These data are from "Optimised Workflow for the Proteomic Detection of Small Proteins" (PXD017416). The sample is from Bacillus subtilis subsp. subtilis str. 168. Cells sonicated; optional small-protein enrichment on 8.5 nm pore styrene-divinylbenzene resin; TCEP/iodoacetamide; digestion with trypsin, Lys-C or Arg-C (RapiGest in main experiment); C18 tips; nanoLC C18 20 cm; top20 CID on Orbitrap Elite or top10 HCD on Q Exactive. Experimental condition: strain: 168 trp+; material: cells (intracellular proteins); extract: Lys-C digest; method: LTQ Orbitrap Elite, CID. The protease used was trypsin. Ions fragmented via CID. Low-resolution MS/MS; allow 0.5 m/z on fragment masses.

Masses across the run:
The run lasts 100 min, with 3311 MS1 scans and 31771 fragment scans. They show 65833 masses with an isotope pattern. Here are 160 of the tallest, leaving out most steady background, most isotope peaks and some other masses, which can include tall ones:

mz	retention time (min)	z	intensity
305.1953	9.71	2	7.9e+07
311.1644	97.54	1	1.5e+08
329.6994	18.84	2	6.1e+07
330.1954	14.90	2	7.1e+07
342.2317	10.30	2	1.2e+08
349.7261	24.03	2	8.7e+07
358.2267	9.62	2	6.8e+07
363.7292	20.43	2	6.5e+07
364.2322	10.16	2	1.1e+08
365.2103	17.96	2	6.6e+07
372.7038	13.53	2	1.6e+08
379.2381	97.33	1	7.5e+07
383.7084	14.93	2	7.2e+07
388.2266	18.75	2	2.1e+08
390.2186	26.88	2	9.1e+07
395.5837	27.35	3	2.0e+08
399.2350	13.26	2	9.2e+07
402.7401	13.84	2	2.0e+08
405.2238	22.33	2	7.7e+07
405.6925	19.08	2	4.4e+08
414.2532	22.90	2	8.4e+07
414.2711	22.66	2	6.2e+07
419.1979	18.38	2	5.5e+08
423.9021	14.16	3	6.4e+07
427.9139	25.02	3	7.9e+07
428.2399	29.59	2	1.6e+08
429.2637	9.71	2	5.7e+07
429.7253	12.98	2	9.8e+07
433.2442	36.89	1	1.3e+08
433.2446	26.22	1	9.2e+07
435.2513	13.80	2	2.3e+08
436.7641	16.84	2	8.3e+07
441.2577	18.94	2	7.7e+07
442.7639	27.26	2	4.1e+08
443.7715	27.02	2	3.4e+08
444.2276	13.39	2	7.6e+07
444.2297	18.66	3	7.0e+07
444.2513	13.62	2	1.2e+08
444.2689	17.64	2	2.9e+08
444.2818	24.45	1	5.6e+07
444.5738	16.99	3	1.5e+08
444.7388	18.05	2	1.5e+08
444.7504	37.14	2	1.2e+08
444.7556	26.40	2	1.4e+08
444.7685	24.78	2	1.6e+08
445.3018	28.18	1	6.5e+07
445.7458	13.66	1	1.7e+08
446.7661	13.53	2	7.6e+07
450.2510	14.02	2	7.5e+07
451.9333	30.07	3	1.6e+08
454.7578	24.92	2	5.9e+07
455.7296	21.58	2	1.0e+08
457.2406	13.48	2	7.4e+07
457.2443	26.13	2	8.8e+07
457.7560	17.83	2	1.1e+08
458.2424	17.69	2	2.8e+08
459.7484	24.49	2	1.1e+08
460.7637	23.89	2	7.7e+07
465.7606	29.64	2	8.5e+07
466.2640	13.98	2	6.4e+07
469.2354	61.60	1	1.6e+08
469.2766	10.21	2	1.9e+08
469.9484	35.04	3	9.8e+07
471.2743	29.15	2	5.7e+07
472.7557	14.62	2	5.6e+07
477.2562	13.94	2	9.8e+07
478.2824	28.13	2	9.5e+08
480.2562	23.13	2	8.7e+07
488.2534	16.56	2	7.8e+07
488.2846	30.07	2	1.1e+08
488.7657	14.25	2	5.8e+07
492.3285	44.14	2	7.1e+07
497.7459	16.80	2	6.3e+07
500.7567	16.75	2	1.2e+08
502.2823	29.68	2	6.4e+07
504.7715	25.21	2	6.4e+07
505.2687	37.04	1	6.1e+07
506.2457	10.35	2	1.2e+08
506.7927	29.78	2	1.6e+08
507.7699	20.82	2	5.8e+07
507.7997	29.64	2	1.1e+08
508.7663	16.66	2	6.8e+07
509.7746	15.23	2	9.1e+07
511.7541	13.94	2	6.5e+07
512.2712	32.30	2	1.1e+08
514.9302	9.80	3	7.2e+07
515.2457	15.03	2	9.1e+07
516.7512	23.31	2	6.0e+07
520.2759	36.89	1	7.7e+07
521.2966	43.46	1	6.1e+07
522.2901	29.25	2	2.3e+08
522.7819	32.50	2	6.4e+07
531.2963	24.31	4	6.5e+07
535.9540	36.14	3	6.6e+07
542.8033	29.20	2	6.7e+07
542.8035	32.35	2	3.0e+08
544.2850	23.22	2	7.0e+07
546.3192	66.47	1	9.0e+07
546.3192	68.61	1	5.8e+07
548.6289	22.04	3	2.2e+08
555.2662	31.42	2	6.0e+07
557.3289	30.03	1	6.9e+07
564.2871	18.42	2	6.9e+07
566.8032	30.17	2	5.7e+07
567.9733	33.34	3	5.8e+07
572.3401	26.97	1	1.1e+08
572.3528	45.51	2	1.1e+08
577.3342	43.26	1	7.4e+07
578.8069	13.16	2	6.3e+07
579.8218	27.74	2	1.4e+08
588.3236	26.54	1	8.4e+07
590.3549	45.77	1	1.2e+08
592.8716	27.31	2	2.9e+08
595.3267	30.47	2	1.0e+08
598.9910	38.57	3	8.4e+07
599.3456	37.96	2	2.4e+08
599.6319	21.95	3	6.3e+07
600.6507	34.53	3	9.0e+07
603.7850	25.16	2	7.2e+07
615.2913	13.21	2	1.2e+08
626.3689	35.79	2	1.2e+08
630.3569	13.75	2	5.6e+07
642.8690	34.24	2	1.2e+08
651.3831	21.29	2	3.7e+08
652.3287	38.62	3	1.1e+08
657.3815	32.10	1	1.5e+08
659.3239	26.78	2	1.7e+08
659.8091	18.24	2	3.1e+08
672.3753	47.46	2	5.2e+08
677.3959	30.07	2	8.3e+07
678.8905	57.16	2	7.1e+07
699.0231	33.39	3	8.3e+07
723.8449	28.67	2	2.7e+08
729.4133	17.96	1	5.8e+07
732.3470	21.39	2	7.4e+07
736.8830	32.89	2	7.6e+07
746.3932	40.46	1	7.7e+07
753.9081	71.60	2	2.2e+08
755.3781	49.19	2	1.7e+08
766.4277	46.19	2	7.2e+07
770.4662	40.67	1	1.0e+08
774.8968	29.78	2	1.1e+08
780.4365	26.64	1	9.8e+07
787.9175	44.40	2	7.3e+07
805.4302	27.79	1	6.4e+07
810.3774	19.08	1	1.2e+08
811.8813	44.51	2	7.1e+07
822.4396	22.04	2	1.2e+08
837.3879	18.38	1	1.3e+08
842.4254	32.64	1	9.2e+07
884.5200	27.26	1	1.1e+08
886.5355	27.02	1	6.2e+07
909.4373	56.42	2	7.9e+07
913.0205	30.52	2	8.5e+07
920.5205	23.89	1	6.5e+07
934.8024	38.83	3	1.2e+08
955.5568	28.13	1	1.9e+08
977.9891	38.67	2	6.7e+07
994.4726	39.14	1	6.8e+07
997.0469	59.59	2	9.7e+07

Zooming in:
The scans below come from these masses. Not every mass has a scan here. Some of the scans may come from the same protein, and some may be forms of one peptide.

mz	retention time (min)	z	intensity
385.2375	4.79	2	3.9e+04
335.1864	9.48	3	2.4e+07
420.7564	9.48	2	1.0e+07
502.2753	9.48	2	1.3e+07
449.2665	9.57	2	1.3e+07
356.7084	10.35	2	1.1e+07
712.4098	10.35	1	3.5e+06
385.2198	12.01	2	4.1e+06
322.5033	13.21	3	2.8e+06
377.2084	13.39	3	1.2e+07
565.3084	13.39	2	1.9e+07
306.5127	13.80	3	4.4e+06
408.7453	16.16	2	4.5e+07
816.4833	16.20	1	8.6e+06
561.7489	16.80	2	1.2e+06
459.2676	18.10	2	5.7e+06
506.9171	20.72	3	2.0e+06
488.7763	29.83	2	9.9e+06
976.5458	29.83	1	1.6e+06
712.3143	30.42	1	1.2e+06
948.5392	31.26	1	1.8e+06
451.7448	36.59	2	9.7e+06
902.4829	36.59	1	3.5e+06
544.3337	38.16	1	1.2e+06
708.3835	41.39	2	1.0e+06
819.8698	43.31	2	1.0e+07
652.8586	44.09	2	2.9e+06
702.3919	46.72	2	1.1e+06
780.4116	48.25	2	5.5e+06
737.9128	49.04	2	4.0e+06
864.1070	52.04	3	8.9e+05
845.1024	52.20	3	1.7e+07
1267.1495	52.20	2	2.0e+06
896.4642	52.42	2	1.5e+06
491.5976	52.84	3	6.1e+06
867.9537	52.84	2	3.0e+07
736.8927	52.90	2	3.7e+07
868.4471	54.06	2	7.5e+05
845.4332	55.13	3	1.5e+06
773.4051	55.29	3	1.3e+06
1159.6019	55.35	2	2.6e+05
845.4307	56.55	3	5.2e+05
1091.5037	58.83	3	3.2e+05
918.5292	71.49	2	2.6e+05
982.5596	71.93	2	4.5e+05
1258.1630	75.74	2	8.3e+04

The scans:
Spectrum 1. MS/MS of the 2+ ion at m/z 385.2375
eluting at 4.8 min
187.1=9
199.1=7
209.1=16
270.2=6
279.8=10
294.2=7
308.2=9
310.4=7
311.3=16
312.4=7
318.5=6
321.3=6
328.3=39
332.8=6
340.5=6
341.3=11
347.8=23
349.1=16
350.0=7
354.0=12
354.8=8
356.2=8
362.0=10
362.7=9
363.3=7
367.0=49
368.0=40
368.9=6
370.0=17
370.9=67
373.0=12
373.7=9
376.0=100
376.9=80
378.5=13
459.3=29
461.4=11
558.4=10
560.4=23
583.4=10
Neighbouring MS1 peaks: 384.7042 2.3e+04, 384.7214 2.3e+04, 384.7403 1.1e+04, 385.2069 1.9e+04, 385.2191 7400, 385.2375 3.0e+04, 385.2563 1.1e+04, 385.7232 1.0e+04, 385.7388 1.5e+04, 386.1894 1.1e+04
Possible identities: {"NPVGVRK": "fairly confident, 95%"}
Ion assignments: [(376.0, "parent-H2O(2+)"), (328.3, "y(6)(2+)"), (459.3, "y(4)"), (311.3, "b(3)"), (558.4, "y(5)"), (279.8, "y(5)(2+)"), (294.2, "b(3)-NH3")]

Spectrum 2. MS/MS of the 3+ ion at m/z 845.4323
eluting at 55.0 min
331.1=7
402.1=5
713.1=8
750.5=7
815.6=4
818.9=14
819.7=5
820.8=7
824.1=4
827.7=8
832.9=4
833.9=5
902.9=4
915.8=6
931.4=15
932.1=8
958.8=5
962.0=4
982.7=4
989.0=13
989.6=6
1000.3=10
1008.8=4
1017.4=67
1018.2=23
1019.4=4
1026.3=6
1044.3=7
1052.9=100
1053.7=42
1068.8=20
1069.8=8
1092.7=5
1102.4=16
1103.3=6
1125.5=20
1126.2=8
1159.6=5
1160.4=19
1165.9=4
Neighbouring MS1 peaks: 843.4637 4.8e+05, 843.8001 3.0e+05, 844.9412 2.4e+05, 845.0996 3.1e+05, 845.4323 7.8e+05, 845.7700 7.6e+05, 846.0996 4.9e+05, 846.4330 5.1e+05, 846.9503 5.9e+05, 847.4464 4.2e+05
Possible identities: {"TNDVAGDGTTTATVLAQ(deam)AMIREGLK": "doubtful, 35%", "other": "leaning, 65%"}
Ion assignments: [(1052.9, "y(21)(2+)"), (1017.4, "y(20)(2+)"), (1160.4, "y(23)(2+)"), (1102.4, "y(22)(2+)"), (931.4, "y(18)(2+)"), (989.0, "y(19)(2+)"), (331.1, "b(3)"), (902.9, "y(17)(2+)")]

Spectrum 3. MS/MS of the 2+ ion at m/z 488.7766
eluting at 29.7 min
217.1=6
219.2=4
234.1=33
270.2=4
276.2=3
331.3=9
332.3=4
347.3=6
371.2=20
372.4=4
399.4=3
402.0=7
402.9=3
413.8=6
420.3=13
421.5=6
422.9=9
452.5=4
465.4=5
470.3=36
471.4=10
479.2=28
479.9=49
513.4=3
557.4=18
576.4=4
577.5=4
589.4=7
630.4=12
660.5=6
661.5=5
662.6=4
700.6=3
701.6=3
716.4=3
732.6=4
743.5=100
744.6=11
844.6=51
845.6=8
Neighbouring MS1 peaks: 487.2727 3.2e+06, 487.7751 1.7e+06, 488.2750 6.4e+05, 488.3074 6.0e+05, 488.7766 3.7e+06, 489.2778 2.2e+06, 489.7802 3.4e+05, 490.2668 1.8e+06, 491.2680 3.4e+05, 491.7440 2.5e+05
Possible identities: {"KFGSPLITN": "confident, 98%"}
Ion assignments: [(743.5, "b(7)"), (844.6, "b(8)"), (479.9, "parent-H2O(2+)"), (234.1, "y(2)"), (557.4, "y(5)"), (420.3, "b(4)"), (630.4, "b(6)"), (744.6, "b(7) iso1"), (422.9, "b(8)(2+)"), (845.6, "b(8) iso1"), (217.1, "y(2)-NH3"), (347.3, "y(3)"), (276.2, "b(2)")]

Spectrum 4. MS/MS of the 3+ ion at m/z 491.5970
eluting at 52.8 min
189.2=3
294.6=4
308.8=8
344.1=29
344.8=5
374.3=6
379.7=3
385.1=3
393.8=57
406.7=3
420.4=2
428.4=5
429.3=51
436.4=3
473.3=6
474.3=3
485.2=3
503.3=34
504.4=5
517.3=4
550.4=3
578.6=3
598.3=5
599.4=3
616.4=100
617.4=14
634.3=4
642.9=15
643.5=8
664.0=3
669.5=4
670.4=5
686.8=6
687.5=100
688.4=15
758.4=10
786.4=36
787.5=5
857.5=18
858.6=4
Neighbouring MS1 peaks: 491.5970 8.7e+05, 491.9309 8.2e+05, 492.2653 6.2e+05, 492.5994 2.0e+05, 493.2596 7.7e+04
Possible identities: {"GMEQAVAVAIENLK": "confident, 99%"}
Ion assignments: [(687.5, "y(6)"), (616.4, "y(5)"), (393.8, "y(7)(2+) or b(8)(2+)"), (429.3, "y(8)(2+) or b(9)(2+)"), (786.4, "b(8) or y(7)"), (503.3, "y(4)"), (344.1, "b(7)(2+) or y(6)(2+)"), (857.5, "b(9) or y(8)"), (642.9, "y(12)(2+)"), (688.4, "y(6) iso1"), (617.4, "y(5) iso1"), (758.4, "a(8)"), (308.8, "y(5)(2+) or b(6)(2+)"), (374.3, "y(3)"), (504.4, "y(4) iso1"), (517.3, "b(5)"), (664.0, "b(13)(2+)"), (189.2, "b(2)"), (550.4, "b(11)(2+)"), (578.6, "y(11)(2+)")]

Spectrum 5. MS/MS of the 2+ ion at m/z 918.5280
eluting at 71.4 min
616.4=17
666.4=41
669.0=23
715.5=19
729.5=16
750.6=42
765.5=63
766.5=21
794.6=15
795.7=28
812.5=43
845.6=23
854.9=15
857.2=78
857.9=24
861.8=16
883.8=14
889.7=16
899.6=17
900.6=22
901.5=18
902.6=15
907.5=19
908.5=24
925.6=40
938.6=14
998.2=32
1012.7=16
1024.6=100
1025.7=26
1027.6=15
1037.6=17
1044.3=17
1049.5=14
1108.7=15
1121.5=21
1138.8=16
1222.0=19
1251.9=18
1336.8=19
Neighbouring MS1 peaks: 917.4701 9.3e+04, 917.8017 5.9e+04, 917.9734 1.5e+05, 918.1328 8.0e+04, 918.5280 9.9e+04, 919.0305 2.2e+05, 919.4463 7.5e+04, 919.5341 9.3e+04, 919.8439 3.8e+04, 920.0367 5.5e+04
Possible identities: {"ITNIQEILPVLEQVVQ": "tentative, 40%", "other": "tentative, 60%"}
Ion assignments: [(1024.6, "y(9)"), (812.5, "b(7)"), (925.6, "b(8)"), (1025.7, "y(9) iso1"), (908.5, "b(8)-NH3"), (1121.5, "b(10)"), (715.5, "y(6)"), (907.5, "b(8)-H2O")]

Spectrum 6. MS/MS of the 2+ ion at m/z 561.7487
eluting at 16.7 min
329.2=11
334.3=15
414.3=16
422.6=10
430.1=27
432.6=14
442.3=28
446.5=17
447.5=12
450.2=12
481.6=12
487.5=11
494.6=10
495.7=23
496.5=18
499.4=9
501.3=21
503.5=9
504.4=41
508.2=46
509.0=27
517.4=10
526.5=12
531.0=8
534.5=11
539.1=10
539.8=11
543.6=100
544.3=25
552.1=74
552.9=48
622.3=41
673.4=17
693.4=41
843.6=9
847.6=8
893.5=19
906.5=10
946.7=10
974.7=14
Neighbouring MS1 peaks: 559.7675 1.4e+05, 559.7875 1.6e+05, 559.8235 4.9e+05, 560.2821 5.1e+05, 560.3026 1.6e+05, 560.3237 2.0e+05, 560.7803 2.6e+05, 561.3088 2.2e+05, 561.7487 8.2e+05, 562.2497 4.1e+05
Possible identities: {"TNDVAGDGTTTA": "leaning, 65%", "other": "doubtful, 35%"}
Ion assignments: [(622.3, "y(7)"), (693.4, "y(8)"), (430.1, "b(4)"), (501.3, "b(5)"), (673.4, "b(7)"), (450.2, "y(5)")]

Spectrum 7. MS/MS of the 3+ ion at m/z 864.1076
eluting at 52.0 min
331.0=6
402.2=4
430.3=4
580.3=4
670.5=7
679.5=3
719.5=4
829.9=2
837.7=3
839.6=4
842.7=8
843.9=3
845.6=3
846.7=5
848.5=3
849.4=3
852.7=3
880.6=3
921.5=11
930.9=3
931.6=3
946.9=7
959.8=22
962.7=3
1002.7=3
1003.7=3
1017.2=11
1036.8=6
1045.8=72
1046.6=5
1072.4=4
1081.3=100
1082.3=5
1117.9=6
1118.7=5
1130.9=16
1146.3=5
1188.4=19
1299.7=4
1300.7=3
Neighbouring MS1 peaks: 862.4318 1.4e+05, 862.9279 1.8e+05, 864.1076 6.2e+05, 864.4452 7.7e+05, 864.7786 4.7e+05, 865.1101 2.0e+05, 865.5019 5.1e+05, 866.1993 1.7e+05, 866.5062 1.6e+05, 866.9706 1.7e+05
Possible identities: no peptide assigned

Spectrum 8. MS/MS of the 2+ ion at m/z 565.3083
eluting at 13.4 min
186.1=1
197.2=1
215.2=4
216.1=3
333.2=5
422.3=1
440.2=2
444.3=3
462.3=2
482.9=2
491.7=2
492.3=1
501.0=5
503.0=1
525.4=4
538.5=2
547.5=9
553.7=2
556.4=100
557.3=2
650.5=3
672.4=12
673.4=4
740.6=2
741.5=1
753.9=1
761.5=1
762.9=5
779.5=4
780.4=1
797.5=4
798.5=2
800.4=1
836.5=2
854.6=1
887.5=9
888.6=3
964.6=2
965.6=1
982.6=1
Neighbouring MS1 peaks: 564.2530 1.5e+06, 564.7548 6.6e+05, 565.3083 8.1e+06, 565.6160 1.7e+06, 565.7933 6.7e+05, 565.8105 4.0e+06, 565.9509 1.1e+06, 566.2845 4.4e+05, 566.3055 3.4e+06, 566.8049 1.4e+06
Possible identities: {"EISKPIEGKE": "confident, 99%"}
Ion assignments: [(556.4, "parent-H2O(2+)"), (672.4, "y(6)"), (887.5, "y(8)"), (333.2, "y(3)"), (501.0, "y(9)(2+)"), (797.5, "b(7)"), (673.4, "y(6) iso1"), (779.5, "b(7)-H2O"), (215.2, "a(2)"), (888.6, "y(8) iso1"), (650.5, "b(6)-H2O"), (964.6, "b(9)-H2O"), (836.5, "b(8)-H2O"), (798.5, "b(7) iso1")]

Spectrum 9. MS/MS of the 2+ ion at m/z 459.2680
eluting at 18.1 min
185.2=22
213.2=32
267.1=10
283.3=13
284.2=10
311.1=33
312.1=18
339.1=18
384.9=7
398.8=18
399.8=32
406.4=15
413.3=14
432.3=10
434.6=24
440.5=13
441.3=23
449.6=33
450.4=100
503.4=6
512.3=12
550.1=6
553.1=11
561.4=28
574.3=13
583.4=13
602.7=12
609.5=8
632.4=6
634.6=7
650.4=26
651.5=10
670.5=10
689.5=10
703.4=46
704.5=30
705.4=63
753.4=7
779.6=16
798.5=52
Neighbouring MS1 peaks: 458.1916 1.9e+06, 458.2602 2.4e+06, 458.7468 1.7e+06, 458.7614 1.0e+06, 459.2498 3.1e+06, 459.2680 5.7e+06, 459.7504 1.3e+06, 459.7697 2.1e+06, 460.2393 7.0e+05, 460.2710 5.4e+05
Possible identities: {"LVAEVASKT": "confident, 99%"}
Ion assignments: [(450.4, "parent-H2O(2+)"), (705.4, "y(7)"), (798.5, "b(8)"), (399.8, "b(8)(2+)"), (213.2, "b(2)"), (185.2, "a(2)"), (406.4, "y(4)"), (413.3, "b(4)"), (583.4, "b(6)"), (512.3, "b(5)"), (670.5, "b(7)"), (284.2, "b(3)"), (634.6, "y(6)")]

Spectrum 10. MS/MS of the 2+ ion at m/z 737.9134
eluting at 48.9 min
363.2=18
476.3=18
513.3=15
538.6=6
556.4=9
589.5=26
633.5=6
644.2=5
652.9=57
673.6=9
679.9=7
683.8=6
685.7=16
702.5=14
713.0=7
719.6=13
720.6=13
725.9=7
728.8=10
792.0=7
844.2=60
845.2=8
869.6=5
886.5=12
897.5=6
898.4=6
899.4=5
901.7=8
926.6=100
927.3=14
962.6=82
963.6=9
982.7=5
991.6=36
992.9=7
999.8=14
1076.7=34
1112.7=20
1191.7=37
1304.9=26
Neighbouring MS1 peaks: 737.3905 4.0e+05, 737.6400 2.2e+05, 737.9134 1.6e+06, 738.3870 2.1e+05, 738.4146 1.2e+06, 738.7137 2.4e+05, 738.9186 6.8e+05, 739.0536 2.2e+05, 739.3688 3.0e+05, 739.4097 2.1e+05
Possible identities: {"AVLDNPYILITDK": "confident, 99%"}
Ion assignments: [(962.6, "y(8)"), (652.9, "y(11)(2+)"), (1191.7, "y(10)"), (1076.7, "y(9)"), (589.5, "y(5)"), (1304.9, "y(11)"), (1112.7, "b(10)"), (363.2, "y(3)"), (476.3, "y(4)"), (513.3, "b(5)"), (702.5, "y(6)"), (999.8, "b(9)"), (886.5, "b(8)"), (728.8, "parent-H2O(2+)"), (963.6, "y(8) iso1"), (869.6, "b(8)-NH3"), (982.7, "b(9)-NH3")]

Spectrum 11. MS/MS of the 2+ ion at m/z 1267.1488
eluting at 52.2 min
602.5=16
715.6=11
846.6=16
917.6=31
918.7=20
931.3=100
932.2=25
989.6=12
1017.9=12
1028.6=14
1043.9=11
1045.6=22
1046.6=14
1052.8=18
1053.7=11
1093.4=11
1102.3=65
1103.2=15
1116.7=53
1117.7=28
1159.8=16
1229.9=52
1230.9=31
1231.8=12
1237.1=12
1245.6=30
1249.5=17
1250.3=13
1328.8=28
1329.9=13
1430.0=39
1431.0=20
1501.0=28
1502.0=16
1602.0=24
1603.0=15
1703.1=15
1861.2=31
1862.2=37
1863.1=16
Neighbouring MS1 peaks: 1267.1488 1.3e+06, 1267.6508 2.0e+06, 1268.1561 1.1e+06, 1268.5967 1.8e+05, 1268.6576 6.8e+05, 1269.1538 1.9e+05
Possible identities: {"TNDVAGDGTTTATVLAQAMIREGLK": "confident, 99%"}
Ion assignments: [(931.3, "y(18)(2+)"), (1102.3, "y(22)(2+)"), (1116.7, "y(10)"), (1229.9, "y(11)"), (1430.0, "y(13)"), (1862.2, "y(18) iso1"), (917.6, "y(8)"), (1861.2, "y(18)"), (1230.9, "y(11) iso1"), (1328.8, "y(12)"), (1117.7, "y(10) iso1"), (1501.0, "y(14)"), (1602.0, "y(15)"), (1045.6, "y(9)"), (1431.0, "y(13) iso1"), (918.7, "y(8) iso1"), (1052.8, "y(21)(2+)"), (846.6, "y(7)"), (1502.0, "y(14) iso1"), (1159.8, "y(23)(2+)"), (602.5, "y(5)"), (1603.0, "y(15) iso1"), (1703.1, "y(16)"), (1046.6, "y(9) iso1"), (1028.6, "y(9)-NH3"), (1329.9, "y(12) iso1"), (715.6, "y(6)"), (1043.9, "y(21)-H2O(2+)")]

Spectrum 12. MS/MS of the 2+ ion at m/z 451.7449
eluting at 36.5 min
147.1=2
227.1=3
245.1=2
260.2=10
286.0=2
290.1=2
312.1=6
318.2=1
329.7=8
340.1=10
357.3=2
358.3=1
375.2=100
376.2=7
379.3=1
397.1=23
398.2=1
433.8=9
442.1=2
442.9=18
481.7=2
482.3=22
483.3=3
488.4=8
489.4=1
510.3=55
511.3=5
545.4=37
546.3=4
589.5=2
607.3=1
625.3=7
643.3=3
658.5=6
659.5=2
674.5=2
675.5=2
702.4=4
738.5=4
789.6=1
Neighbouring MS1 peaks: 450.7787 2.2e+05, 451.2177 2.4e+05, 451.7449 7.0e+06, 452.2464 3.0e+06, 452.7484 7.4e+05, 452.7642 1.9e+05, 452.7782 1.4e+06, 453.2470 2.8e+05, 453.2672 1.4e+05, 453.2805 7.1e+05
Possible identities: {"EDLGLDLK": "confident, 99%"}
Ion assignments: [(375.2, "y(3)"), (510.3, "b(5)-H2O"), (545.4, "y(5)"), (397.1, "b(4)-H2O"), (442.9, "parent-H2O(2+)"), (340.1, "b(3)-H2O"), (260.2, "y(2)"), (488.4, "y(4)"), (329.7, "y(6)(2+)"), (376.2, "y(3) iso1"), (625.3, "b(6)-H2O"), (658.5, "y(6)"), (511.3, "b(5)-H2O iso1"), (738.5, "b(7)-H2O"), (546.3, "y(5) iso1"), (643.3, "b(6)"), (227.1, "b(2)-H2O"), (147.1, "y(1)"), (659.5, "y(6) iso1"), (398.2, "b(4)-H2O iso1"), (489.4, "y(4) iso1")]

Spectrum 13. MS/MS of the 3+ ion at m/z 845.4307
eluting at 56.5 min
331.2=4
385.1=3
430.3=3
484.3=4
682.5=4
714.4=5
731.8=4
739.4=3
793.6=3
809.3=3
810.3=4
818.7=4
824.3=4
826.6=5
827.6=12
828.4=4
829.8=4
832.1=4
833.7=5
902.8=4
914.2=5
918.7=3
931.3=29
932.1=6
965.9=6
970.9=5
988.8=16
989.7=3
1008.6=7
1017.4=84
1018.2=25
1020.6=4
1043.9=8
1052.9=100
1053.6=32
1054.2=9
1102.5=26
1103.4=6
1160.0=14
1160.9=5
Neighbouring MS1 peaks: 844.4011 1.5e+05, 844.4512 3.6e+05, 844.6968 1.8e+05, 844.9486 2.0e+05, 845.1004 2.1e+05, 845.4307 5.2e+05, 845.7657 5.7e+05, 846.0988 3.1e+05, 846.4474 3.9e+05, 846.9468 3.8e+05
Possible identities: {"TNDVAGDGTTTATVLAQ(deam)AMIREGLK": "doubtful, 35%", "other": "leaning, 65%"}
Ion assignments: [(1052.9, "y(21)(2+)"), (1017.4, "y(20)(2+)"), (931.3, "y(18)(2+)"), (1102.5, "y(22)(2+)"), (988.8, "y(19)(2+)"), (1160.0, "y(23)(2+)"), (331.2, "b(3)"), (430.3, "b(4)")]

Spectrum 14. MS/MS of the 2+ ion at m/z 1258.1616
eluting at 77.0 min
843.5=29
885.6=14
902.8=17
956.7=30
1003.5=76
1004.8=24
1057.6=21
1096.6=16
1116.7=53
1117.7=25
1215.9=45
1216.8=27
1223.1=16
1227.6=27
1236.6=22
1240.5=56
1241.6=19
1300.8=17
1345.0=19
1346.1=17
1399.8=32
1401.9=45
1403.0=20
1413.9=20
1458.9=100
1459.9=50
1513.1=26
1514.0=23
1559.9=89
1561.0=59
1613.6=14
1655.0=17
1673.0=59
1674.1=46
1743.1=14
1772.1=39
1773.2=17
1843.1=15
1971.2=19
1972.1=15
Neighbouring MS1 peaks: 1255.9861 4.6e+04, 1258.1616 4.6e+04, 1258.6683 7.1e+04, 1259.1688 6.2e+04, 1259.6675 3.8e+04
Possible identities: {"AMLEDIAVLTGGEVITEDLGLDLK": "confident, 99%"}
Ion assignments: [(1458.9, "y(14)"), (1559.9, "y(15)"), (1003.5, "y(9)"), (1673.0, "y(16)"), (1561.0, "y(15) iso1"), (1116.7, "y(10)"), (1459.9, "y(14) iso1"), (1674.1, "y(16) iso1"), (1215.9, "y(11)"), (1401.9, "y(13)"), (1772.1, "y(17)"), (1399.8, "b(14)"), (956.7, "b(9)"), (843.5, "b(8)"), (1216.8, "y(11) iso1"), (1513.1, "b(15)"), (1117.7, "y(10) iso1"), (1514.0, "b(15) iso1"), (1057.6, "b(10)"), (1403.0, "y(13) iso1"), (1345.0, "y(12)"), (1971.2, "b(19)"), (1346.1, "y(12) iso1"), (1773.2, "y(17) iso1"), (902.8, "y(8)"), (1655.0, "y(16)-H2O"), (1300.8, "b(13)"), (1096.6, "b(11)-H2O"), (1843.1, "y(18)"), (1972.1, "b(19) iso1"), (885.6, "y(8)-NH3"), (1743.1, "b(17)")]

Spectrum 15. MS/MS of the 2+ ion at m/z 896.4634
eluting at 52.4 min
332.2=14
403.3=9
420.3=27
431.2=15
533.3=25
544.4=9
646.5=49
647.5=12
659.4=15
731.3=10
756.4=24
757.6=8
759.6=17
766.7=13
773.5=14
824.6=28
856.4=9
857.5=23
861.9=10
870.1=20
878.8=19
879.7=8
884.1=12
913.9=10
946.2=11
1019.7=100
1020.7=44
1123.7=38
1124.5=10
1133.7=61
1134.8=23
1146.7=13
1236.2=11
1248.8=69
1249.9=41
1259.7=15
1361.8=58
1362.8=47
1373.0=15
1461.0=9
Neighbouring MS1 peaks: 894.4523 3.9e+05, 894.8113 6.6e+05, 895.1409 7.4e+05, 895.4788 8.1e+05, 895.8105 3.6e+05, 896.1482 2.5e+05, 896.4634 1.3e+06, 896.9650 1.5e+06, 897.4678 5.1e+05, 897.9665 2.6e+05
Possible identities: {"MEAVLDNPYILITD(cam)K": "leaning, 70%", "other": "doubtful, 30%"}
Ion assignments: [(1019.7, "y(8)"), (1248.8, "y(10)"), (1133.7, "y(9)"), (1361.8, "y(11)"), (646.5, "y(5)"), (1362.8, "y(11) iso1"), (1020.7, "y(8) iso1"), (1249.9, "y(10) iso1"), (420.3, "y(3)"), (533.3, "y(4)"), (756.4, "b(7)-NH3"), (1134.8, "y(9) iso1"), (759.6, "y(6)"), (1259.7, "b(11)"), (659.4, "b(6)"), (431.2, "b(4)"), (332.2, "b(3)"), (773.5, "b(7)"), (766.7, "y(13)(2+)"), (1146.7, "b(10)"), (647.5, "y(5) iso1"), (731.3, "y(12)(2+)"), (1461.0, "y(12)"), (403.3, "a(4) or y(3)-NH3"), (544.4, "b(5)")]

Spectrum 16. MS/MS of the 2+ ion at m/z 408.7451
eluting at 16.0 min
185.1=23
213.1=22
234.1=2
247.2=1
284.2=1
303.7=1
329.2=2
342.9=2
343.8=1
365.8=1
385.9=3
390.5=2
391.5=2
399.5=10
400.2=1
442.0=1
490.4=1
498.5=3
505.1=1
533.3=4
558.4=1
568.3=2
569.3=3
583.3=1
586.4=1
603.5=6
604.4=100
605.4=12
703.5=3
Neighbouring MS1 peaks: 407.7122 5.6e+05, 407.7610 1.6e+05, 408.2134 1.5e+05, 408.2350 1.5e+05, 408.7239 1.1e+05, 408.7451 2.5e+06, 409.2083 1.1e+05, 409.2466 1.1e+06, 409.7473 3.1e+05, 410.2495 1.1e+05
Relative to scan 9, this peptide measures about 101.05 Da lighter. Shared peaks include scan 9's b(2). Shifted by that mass: scan 9's y(6) to 533.3 (y(5) here), y(7) to 604.4 (y(6) here).
Possible identities: {"LVAEVASK": "fairly confident, 95%"}
Ion assignments: [(604.4, "y(6)"), (185.1, "a(2)"), (213.1, "b(2)"), (605.4, "y(6) iso1"), (399.5, "parent-H2O(2+)"), (533.3, "y(5)"), (703.5, "y(7)")]

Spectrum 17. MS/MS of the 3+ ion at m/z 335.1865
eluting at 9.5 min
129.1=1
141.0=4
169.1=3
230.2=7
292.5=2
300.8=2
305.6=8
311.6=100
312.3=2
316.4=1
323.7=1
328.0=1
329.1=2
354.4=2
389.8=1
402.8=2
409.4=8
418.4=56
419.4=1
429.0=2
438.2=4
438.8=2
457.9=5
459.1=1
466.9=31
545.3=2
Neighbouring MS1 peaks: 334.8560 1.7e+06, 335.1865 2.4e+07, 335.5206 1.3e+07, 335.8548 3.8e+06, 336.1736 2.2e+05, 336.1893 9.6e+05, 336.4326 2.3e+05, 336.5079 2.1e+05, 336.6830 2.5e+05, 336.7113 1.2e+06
Possible identities: {"APGFGDRRK": "confident, 99%"}
Ion assignments: [(311.6, "y(8)(3+)"), (418.4, "y(7)(2+)"), (466.9, "y(8)(2+)"), (305.6, "y(8)-H2O(3+)"), (409.4, "y(7)-H2O(2+)"), (230.2, "y(3)(2+)"), (457.9, "y(8)-H2O(2+)"), (141.0, "a(2)"), (169.1, "b(2)")]

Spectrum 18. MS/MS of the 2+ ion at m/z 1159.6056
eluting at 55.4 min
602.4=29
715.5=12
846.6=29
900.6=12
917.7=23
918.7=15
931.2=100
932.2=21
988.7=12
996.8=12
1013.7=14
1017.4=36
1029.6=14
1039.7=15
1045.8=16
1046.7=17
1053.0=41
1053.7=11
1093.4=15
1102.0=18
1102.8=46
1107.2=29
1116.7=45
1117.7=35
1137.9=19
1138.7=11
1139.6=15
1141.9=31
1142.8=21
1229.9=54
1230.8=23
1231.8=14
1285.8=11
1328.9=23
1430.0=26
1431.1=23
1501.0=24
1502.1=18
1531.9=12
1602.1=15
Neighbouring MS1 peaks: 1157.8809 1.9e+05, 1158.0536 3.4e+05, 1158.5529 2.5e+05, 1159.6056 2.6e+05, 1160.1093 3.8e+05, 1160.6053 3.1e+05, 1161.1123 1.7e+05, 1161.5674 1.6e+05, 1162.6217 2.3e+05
Compared with scan 11, the neutral mass is about 215.09 Da lighter. Recurring here: scan 11's y(10), y(11), y(12), y(13), y(14), y(15), y(18)(2+) and y(21)(2+).
Possible identities: {"DVAGDGTTTATVLAQAMIREGLK": "confident, 99%"}
Ion assignments: [(931.2, "y(18)(2+)"), (1229.9, "y(11)"), (1116.7, "y(10)"), (1053.0, "y(21)(2+)"), (1017.4, "y(20)(2+)"), (1117.7, "y(10) iso1"), (846.6, "y(7)"), (1430.0, "y(13)"), (1501.0, "y(14)"), (1328.9, "y(12)"), (1230.8, "y(11) iso1"), (1431.1, "y(13) iso1"), (917.7, "y(8)"), (1502.1, "y(14) iso1"), (1045.8, "y(9)"), (918.7, "y(8) iso1"), (1093.4, "y(22)-H2O(2+)"), (1602.1, "y(15)"), (988.7, "y(19)(2+)"), (900.6, "y(8)-NH3"), (715.5, "y(6)")]

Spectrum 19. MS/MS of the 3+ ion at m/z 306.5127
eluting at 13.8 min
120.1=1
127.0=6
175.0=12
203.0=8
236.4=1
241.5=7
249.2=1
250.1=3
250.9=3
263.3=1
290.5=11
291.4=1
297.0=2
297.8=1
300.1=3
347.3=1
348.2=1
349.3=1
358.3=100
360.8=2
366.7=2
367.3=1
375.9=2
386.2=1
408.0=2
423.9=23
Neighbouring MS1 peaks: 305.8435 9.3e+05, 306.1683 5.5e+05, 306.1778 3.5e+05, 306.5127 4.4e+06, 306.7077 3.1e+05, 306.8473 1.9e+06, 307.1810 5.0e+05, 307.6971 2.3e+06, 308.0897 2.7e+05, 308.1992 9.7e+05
Possible identities: {"AMIREGLK": "confident, 98%"}
Ion assignments: [(358.3, "y(6)(2+)"), (423.9, "y(7)(2+)"), (175.0, "a(2)"), (203.0, "b(2)"), (300.1, "y(3)-NH3")]

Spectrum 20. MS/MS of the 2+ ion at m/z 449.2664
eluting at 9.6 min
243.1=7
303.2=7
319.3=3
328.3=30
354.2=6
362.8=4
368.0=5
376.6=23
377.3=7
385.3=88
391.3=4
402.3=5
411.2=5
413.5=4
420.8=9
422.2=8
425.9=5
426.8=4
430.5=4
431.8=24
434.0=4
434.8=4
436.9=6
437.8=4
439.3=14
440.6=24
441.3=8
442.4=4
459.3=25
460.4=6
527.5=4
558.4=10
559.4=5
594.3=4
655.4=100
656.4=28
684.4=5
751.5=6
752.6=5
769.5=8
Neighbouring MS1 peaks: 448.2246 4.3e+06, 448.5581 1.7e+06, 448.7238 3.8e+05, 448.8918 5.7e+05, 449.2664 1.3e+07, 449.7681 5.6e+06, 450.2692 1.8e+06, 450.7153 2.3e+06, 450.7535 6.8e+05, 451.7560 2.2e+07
Against scan 1, the neutral mass is about 128.06 Da heavier. Recurring here: scan 1's y(4), y(5) and y(6)(2+). Moved by the same mass: scan 1's b(3) to 439.3 (b(5) here).
Possible identities: {"GANPVGVRK": "confident, 99%"}
Ion assignments: [(655.4, "y(6)"), (385.3, "y(7)(2+) or y(3)-NH3"), (328.3, "y(6)(2+)"), (656.4, "y(6) iso1"), (459.3, "y(4)"), (440.6, "parent-H2O(2+)"), (439.3, "b(5)"), (558.4, "y(5)"), (420.8, "y(8)(2+)"), (422.2, "b(5)-NH3"), (769.5, "y(7)"), (243.1, "b(3)"), (303.2, "y(2)"), (751.5, "b(8)"), (460.4, "y(4) iso1"), (402.3, "y(3)"), (411.2, "a(5)")]

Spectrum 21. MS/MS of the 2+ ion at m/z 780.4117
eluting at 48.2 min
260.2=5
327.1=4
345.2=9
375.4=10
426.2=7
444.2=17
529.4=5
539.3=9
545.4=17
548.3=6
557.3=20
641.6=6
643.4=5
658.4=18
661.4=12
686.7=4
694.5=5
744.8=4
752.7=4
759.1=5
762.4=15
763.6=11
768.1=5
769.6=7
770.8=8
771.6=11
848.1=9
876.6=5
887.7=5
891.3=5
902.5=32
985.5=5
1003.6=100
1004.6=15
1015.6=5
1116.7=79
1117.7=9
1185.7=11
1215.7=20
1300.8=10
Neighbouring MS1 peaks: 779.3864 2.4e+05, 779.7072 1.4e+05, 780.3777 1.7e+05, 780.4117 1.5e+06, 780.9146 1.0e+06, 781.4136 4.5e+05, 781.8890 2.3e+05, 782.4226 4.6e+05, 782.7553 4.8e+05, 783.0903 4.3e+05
Against scan 12, the neutral mass is about 657.33 Da heavier. Recurring here: that scan's y(2), y(3) and y(5). Shifted by that mass: that scan's b(6) to 1300.8 (b(13) here).
Possible identities: {"TGGEVITEDLGLDLK": "confident, 99%"}
Ion assignments: [(1003.6, "y(9)"), (1116.7, "y(10)"), (902.5, "y(8)"), (557.3, "b(6)"), (1215.7, "y(11)"), (658.4, "y(6) or b(7)"), (545.4, "y(5)"), (444.2, "b(5)"), (1004.6, "y(9) iso1"), (771.6, "parent-H2O(2+)"), (1185.7, "b(12)"), (1300.8, "b(13)"), (375.4, "y(3)"), (539.3, "b(6)-H2O"), (1117.7, "y(10) iso1"), (345.2, "b(4)"), (426.2, "b(5)-H2O"), (260.2, "y(2)"), (1015.6, "b(10)"), (529.4, "a(6)"), (985.5, "y(9)-H2O"), (327.1, "b(4)-H2O")]

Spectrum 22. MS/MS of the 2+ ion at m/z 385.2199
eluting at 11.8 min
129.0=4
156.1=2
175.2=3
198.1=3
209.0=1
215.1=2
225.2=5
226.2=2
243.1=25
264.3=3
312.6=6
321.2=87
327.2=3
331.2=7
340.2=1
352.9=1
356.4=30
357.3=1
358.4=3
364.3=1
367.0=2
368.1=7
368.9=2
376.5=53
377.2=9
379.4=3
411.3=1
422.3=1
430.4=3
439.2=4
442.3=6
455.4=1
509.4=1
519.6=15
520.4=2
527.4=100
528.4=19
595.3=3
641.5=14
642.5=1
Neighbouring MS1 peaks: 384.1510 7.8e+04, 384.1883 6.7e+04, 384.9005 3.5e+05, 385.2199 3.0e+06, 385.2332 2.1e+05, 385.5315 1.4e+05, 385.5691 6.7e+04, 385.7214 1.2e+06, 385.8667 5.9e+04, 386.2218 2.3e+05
Compared with scan 20, this peptide measures about 128.09 Da lighter. The peaks in common include scan 20's b(3) and b(5). Shifted by that mass, divided by the ion's charge: that scan's y(2) to 175.2 (y(1) here), y(4) to 331.2 (y(3) here), y(5) to 430.4 (y(4) here), y(6) to 527.4 (y(5) here), y(6)(2+) to 264.3 (y(5)(2+) here).
Possible identities: {"GANPVGVR": "confident, 99%"}
Ion assignments: [(527.4, "y(5)"), (321.2, "y(6)(2+)"), (376.5, "parent-H2O(2+)"), (243.1, "b(3)"), (528.4, "y(5) iso1"), (641.5, "y(6)"), (377.2, "parent-NH3(2+)"), (331.2, "y(3)"), (225.2, "b(3)-H2O"), (129.0, "b(2)"), (439.2, "b(5)"), (430.4, "y(4)"), (595.3, "b(7)"), (264.3, "y(5)(2+)"), (175.2, "y(1)"), (642.5, "y(6) iso1")]

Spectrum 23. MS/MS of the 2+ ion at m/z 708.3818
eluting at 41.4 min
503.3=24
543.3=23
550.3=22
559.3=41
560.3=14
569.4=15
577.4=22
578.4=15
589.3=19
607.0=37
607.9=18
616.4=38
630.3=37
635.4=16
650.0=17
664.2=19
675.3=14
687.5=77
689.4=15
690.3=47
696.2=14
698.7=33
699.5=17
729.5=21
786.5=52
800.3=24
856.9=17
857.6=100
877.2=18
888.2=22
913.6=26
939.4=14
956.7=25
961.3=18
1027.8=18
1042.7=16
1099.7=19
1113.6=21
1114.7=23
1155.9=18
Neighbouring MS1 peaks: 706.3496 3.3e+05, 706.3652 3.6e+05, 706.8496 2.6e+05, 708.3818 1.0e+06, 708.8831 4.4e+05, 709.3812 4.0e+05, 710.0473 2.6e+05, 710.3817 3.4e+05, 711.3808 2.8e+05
Compared with scan 4, this peptide measures about 57.02 Da lighter. The peaks in common include that scan's y(4), y(5) and y(6).
Possible identities: {"MEQAVAVAIENLK": "confident, 99%"}
Ion assignments: [(857.6, "y(8)"), (687.5, "y(6)"), (786.5, "y(7)"), (559.3, "b(5)"), (616.4, "y(5)"), (630.3, "b(6)"), (913.6, "b(9)"), (956.7, "y(9)"), (503.3, "y(4)"), (800.3, "b(8)"), (729.5, "b(7)"), (1027.8, "y(10)"), (1155.9, "y(11)"), (1042.7, "b(10)"), (560.3, "b(5) iso1")]

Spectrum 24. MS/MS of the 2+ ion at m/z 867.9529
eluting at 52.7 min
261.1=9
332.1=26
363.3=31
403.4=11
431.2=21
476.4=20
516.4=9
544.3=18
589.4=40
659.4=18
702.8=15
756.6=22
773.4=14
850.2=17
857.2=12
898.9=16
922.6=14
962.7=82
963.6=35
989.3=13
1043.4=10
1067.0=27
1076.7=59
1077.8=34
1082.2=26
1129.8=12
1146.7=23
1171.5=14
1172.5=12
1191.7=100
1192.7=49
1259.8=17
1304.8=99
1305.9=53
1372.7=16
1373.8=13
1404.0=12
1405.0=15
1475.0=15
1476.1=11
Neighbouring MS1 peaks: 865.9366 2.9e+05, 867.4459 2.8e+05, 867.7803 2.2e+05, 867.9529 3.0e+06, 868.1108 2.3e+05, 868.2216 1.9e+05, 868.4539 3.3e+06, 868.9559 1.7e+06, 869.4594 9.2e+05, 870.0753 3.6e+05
Compared with scan 10, this peptide measures about 260.08 Da heavier. Recurring here: scan 10's y(3), y(4), y(5), y(8), y(9), y(10) and y(11). Shifted by that mass: that scan's b(5) to 773.4 (b(7) here), b(8) to 1146.7 (b(10) here), b(9) to 1259.8 (b(11) here), b(10) to 1372.7 (b(12) here).
Possible identities: {"MEAVLDNPYILITDK": "confident, 99%"}
Ion assignments: [(1191.7, "y(10)"), (1304.8, "y(11)"), (962.7, "y(8)"), (1076.7, "y(9)"), (1305.9, "y(11) iso1"), (1192.7, "y(10) iso1"), (589.4, "y(5)"), (963.6, "y(8) iso1"), (1077.8, "y(9) iso1"), (363.3, "y(3)"), (332.1, "b(3)"), (1146.7, "b(10)"), (431.2, "b(4)"), (476.4, "y(4)"), (544.3, "b(5)"), (659.4, "b(6)"), (1259.8, "b(11)"), (1372.7, "b(12)"), (1475.0, "y(13)"), (702.8, "y(12)(2+)"), (773.4, "b(7)"), (1373.8, "b(12) iso1"), (1404.0, "y(12)"), (1476.1, "y(13) iso1"), (516.4, "a(5)"), (261.1, "b(2)")]

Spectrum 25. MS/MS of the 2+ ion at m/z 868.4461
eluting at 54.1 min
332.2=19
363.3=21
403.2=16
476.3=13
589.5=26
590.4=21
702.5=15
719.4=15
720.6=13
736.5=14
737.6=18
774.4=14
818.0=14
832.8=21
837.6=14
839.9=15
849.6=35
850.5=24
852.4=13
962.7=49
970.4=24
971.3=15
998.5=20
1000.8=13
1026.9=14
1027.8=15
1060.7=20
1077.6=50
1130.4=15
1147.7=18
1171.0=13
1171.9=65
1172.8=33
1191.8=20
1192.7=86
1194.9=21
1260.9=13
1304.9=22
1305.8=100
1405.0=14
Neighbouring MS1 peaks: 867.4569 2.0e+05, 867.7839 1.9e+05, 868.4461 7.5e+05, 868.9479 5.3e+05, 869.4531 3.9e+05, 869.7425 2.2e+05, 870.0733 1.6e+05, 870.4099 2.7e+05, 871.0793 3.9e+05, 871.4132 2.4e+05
Relative to scan 24, the neutral mass is about 0.99 Da heavier. Shared peaks include that scan's b(3), y(3), y(4), y(5) and y(8).
Possible identities: {"MEAVLDN(deam)PYILITDK": "confident, 99%"}
Ion assignments: [(1305.8, "y(11)"), (1192.7, "y(10)"), (1077.6, "y(9)"), (962.7, "y(8)"), (589.5, "y(5)"), (363.3, "y(3)"), (1060.7, "y(9)-NH3"), (332.2, "b(3)"), (1147.7, "b(10)"), (702.5, "y(6)"), (774.4, "b(7)"), (1405.0, "y(12)"), (476.3, "y(4)")]

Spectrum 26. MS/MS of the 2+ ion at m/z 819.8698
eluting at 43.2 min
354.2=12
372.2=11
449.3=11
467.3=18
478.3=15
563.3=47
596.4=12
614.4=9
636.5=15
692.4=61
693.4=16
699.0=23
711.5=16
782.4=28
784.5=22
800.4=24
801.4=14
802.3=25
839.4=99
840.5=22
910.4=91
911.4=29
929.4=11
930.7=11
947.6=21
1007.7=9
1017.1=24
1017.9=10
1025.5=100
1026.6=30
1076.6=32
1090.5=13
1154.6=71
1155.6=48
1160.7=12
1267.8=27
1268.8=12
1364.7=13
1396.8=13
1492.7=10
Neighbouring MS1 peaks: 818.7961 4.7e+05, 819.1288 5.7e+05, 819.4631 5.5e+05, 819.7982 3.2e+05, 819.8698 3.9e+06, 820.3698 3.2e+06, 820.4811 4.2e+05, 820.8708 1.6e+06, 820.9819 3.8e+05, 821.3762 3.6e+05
Possible identities: {"EIELEDPFEN(deam)M(ox)GAK": "leaning, 80%", "other": "doubtful, 20%"}
Ion assignments: [(1025.5, "y(9)"), (910.4, "y(8)"), (1154.6, "y(10)"), (1155.6, "y(10) iso1"), (1026.6, "y(9) iso1"), (911.4, "y(8) iso1"), (1267.8, "y(11)"), (699.0, "y(12)(2+)"), (467.3, "b(4)-H2O"), (711.5, "b(6)-H2O"), (1364.7, "b(11)"), (1396.8, "y(12)"), (354.2, "b(3)-H2O"), (1268.8, "y(11) iso1"), (596.4, "b(5)-H2O"), (372.2, "b(3)"), (1492.7, "b(13)"), (614.4, "b(5)")]

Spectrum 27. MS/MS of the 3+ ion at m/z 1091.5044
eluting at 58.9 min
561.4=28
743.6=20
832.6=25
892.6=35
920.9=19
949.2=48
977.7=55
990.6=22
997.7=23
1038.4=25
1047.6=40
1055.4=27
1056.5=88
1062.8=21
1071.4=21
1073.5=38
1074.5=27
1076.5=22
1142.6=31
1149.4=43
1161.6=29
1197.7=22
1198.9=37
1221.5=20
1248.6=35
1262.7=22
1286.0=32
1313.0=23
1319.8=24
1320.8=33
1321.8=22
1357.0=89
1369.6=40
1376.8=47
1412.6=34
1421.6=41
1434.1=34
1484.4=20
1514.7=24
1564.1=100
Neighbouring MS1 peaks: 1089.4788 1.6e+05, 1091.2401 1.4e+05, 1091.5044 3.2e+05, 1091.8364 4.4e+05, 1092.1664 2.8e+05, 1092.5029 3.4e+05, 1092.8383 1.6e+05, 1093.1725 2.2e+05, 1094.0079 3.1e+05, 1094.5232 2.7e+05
Possible identities: {"GFTTELEVVEGMQFDRGYASPYMVTDSDK": "fairly confident, 90%"}
Ion assignments: [(1564.1, "b(28)(2+)"), (1056.5, "y(18)(2+)"), (949.2, "b(17)(2+)"), (1376.8, "y(12)"), (1149.4, "y(20)(2+)"), (1421.6, "b(13)"), (1369.6, "y(24)(2+)"), (1198.9, "y(21)(2+)"), (1434.1, "y(25)(2+)"), (1142.6, "y(10)"), (1055.4, "y(9)"), (1038.4, "y(9)-NH3"), (832.6, "y(22)(3+)"), (1313.0, "y(23)(2+)"), (990.6, "y(17)(2+)"), (1484.4, "y(26)(2+)"), (920.9, "b(16)(2+)")]

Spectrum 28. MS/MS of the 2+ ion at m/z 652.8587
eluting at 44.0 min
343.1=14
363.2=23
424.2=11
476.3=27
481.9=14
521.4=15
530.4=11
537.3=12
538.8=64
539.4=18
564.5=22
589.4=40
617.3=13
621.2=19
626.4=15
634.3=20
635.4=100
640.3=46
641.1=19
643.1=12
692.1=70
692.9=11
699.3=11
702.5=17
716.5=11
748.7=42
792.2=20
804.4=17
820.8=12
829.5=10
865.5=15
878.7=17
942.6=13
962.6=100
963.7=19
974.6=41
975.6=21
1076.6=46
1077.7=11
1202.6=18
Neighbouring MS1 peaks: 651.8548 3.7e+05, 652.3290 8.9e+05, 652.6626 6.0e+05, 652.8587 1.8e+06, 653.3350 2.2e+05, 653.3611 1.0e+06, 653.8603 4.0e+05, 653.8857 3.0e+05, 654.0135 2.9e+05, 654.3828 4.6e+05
Compared with scan 10, this peptide measures about 170.11 Da lighter. The peaks in common include scan 10's y(3), y(4), y(5), y(6), y(8) and y(9). Shifted by that mass: scan 10's b(5) to 343.1 (b(3) here), b(8) to 716.5 (b(6) here), b(9) to 829.5 (b(7) here), b(10) to 942.6 (b(8) here).
Possible identities: {"LDNPYILITDK": "confident, 99%"}
Ion assignments: [(962.6, "y(8)"), (538.8, "y(9)(2+)"), (1076.6, "y(9)"), (589.4, "y(5)"), (476.3, "y(4)"), (363.2, "y(3)"), (963.7, "y(8) iso1"), (702.5, "y(6)"), (865.5, "y(7)"), (343.1, "b(3)"), (481.9, "y(8)(2+)"), (942.6, "b(8)"), (699.3, "b(6)-NH3"), (716.5, "b(6)"), (1077.7, "y(9) iso1"), (829.5, "b(7)")]

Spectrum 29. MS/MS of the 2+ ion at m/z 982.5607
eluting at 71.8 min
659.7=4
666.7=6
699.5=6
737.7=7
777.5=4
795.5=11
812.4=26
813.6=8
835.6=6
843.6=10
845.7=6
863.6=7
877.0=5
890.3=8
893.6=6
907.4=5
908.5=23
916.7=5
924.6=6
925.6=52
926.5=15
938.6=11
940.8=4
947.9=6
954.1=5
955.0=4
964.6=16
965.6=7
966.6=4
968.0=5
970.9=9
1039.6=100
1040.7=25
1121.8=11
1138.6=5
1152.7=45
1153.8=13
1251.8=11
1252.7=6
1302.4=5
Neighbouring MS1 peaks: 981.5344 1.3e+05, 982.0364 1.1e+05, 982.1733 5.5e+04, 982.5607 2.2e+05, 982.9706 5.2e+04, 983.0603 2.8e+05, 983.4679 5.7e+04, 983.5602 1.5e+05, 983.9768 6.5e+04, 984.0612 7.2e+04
Possible identities: {"ITNIQEILPVLEQVVQQ": "leaning, 65%", "other": "doubtful, 35%"}
Ion assignments: [(1039.6, "y(9)"), (925.6, "b(8)"), (1152.7, "y(10)"), (812.4, "b(7)"), (1040.7, "y(9) iso1"), (908.5, "b(8)-NH3"), (926.5, "b(8) iso1"), (1153.8, "y(10) iso1"), (795.5, "b(7)-NH3"), (1121.8, "b(10)"), (843.6, "y(7)"), (813.6, "b(7) iso1"), (699.5, "b(6)"), (924.6, "y(8)-H2O")]

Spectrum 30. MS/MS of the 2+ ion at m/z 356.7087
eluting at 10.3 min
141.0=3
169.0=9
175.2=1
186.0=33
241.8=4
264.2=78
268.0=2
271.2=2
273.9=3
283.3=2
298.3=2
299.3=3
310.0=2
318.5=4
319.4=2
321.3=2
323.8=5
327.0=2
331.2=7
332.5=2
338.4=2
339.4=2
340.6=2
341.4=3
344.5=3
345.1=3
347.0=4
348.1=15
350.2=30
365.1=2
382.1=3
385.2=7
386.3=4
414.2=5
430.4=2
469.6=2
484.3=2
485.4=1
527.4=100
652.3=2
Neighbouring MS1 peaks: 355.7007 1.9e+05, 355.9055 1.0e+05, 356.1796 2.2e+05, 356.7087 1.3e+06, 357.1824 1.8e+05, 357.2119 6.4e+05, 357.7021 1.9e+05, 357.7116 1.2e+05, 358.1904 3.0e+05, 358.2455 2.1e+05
Compared with scan 22, the neutral mass is about 57.02 Da lighter. The peaks in common include that scan's y(3), y(4), y(5), y(5)(2+) and y(6)(2+). Shifted by that mass: scan 22's b(3) to 186.0 (b(2) here), b(5) to 382.1 (b(4) here).
Possible identities: {"ANPVGVR": "confident, 99%"}
Ion assignments: [(527.4, "y(5)"), (264.2, "y(5)(2+)"), (186.0, "b(2)"), (169.0, "b(2)-NH3"), (331.2, "y(3)"), (382.1, "b(4)"), (321.3, "y(6)(2+)"), (365.1, "b(4)-NH3"), (430.4, "y(4)")]

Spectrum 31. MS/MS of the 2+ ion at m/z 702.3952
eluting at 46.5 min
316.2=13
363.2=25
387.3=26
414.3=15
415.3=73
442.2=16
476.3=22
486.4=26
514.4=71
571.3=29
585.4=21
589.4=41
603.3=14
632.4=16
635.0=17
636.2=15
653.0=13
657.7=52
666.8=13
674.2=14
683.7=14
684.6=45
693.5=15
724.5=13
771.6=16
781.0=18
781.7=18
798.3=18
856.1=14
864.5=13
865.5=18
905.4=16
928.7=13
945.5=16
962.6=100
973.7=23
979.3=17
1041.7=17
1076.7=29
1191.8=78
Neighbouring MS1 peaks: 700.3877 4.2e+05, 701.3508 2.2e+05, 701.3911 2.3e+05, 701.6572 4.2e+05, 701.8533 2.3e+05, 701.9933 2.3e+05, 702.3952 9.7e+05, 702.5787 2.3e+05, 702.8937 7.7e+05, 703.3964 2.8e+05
Relative to scan 10, the neutral mass is about 71.04 Da lighter. Shared peaks include scan 10's y(3), y(4), y(5), y(8), y(9), y(10) and y(11)(2+). Moved by the same mass: that scan's b(5) to 442.2 (b(4) here), b(9) to 928.7 (b(8) here), b(10) to 1041.7 (b(9) here).
Possible identities: {"VLDNPYILITDK": "confident, 99%"}
Ion assignments: [(962.6, "y(8)"), (1191.8, "y(10)"), (589.4, "y(5)"), (571.3, "y(5)-H2O"), (1076.7, "y(9)"), (363.2, "y(3)"), (476.3, "y(4)"), (865.5, "y(7)"), (1041.7, "b(9)"), (945.5, "y(8)-NH3"), (442.2, "b(4)"), (693.5, "parent-H2O(2+)"), (414.3, "a(4)"), (653.0, "y(11)(2+)"), (928.7, "b(8)")]

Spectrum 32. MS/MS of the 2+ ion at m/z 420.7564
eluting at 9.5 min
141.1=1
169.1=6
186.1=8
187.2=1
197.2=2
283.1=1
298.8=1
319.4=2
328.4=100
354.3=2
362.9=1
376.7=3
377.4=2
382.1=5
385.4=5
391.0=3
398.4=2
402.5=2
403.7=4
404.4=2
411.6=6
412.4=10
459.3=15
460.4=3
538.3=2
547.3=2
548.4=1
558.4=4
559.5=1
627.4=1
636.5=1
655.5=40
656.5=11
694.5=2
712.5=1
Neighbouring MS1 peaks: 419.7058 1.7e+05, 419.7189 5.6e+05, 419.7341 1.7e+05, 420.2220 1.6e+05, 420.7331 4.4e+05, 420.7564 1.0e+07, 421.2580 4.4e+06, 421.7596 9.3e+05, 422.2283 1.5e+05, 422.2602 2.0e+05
Relative to scan 20, this peptide measures about 57.02 Da lighter. The peaks in common include that scan's y(4), y(5), y(6) and y(6)(2+). Moved by the same mass: that scan's b(3) to 186.1 (b(2) here), b(5) to 382.1 (b(4) here), b(8) to 694.5 (b(7) here).
Possible identities: {"ANPVGVRK": "confident, 99%"}
Ion assignments: [(328.4, "y(6)(2+)"), (655.5, "y(6)"), (459.3, "y(4)"), (656.5, "y(6) iso1"), (186.1, "b(2)"), (169.1, "b(2)-NH3"), (382.1, "b(4)"), (558.4, "y(5)"), (460.4, "y(4) iso1"), (354.3, "a(4)"), (694.5, "b(7)"), (559.5, "y(5) iso1")]

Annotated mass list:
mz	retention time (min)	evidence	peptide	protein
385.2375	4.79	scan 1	NPVGVRK	groEL
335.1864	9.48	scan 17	APGFGDRRK	groEL
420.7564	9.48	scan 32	ANPVGVRK	groEL
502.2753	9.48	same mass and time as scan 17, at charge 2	APGFGDRRK	groEL
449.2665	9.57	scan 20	GANPVGVRK	groEL
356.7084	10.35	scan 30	ANPVGVR	groEL
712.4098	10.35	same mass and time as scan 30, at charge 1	ANPVGVR	groEL
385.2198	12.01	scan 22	GANPVGVR	groEL
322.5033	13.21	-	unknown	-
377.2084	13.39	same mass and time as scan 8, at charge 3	EISKPIEGKE	groEL
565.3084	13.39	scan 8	EISKPIEGKE	groEL
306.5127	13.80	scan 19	AMIREGLK	groEL
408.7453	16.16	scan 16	LVAEVASK	groEL
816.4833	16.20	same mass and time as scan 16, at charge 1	LVAEVASK	groEL
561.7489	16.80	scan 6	TNDVAGDGTTTA (uncertain)	groEL, if the peptide is right
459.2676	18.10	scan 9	LVAEVASKT	groEL
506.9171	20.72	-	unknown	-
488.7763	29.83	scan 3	KFGSPLITN	groEL
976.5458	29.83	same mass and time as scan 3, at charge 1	KFGSPLITN	groEL
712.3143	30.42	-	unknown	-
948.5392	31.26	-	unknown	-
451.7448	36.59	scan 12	EDLGLDLK	groEL
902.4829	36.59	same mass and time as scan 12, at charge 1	EDLGLDLK	groEL
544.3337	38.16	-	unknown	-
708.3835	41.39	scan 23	MEQAVAVAIENLK	groEL
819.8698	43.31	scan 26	EIELEDPFEN(deam)M(ox)GAK (uncertain)	a variant or close relative of groEL, if the peptide is right
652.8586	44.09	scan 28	LDNPYILITDK	groEL
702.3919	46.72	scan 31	VLDNPYILITDK	groEL
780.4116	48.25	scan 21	TGGEVITEDLGLDLK	groEL
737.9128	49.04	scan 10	AVLDNPYILITDK	groEL
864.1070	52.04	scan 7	unknown	-
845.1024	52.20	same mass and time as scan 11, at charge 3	TNDVAGDGTTTATVLAQAMIREGLK	groEL
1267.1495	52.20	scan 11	TNDVAGDGTTTATVLAQAMIREGLK	groEL
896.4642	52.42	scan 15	MEAVLDNPYILITD(cam)K (uncertain)	groEL, if the peptide is right
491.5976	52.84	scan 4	GMEQAVAVAIENLK	groEL
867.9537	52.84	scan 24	MEAVLDNPYILITDK	groEL
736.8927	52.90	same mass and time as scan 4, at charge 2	GMEQAVAVAIENLK	groEL
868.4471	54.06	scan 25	MEAVLDN(deam)PYILITDK	groEL
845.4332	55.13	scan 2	TNDVAGDGTTTATVLAQ(deam)AMIREGLK (only a guess)	groEL, if the peptide is right
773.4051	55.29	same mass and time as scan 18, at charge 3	DVAGDGTTTATVLAQAMIREGLK	groEL
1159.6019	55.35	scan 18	DVAGDGTTTATVLAQAMIREGLK	groEL
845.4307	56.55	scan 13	TNDVAGDGTTTATVLAQ(deam)AMIREGLK (only a guess)	groEL, if the peptide is right
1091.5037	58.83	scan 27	GFTTELEVVEGMQFDRGYASPYMVTDSDK	groEL
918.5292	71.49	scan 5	ITNIQEILPVLEQVVQ (only a guess)	groEL, if the peptide is right
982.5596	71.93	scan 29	ITNIQEILPVLEQVVQQ (uncertain)	groEL, if the peptide is right
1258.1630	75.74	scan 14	AMLEDIAVLTGGEVITEDLGLDLK	groEL

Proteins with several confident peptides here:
- Scans 1, 3, 4, 8, 9, 10, 11, 12, 14, 16, 17, 18, 19, 20, 21, 22, 23, 24, 25, 27, 28, 30, 31 and 32: 23 peptides of Chaperonin GroEL (groEL, P28598). These scans cover residues 42-50, 72-104, 109-141, 180-223 and 276-308 of its 544 residues. Scans 2, 5, 6, 13, 15, 26 and 29 may belong here too.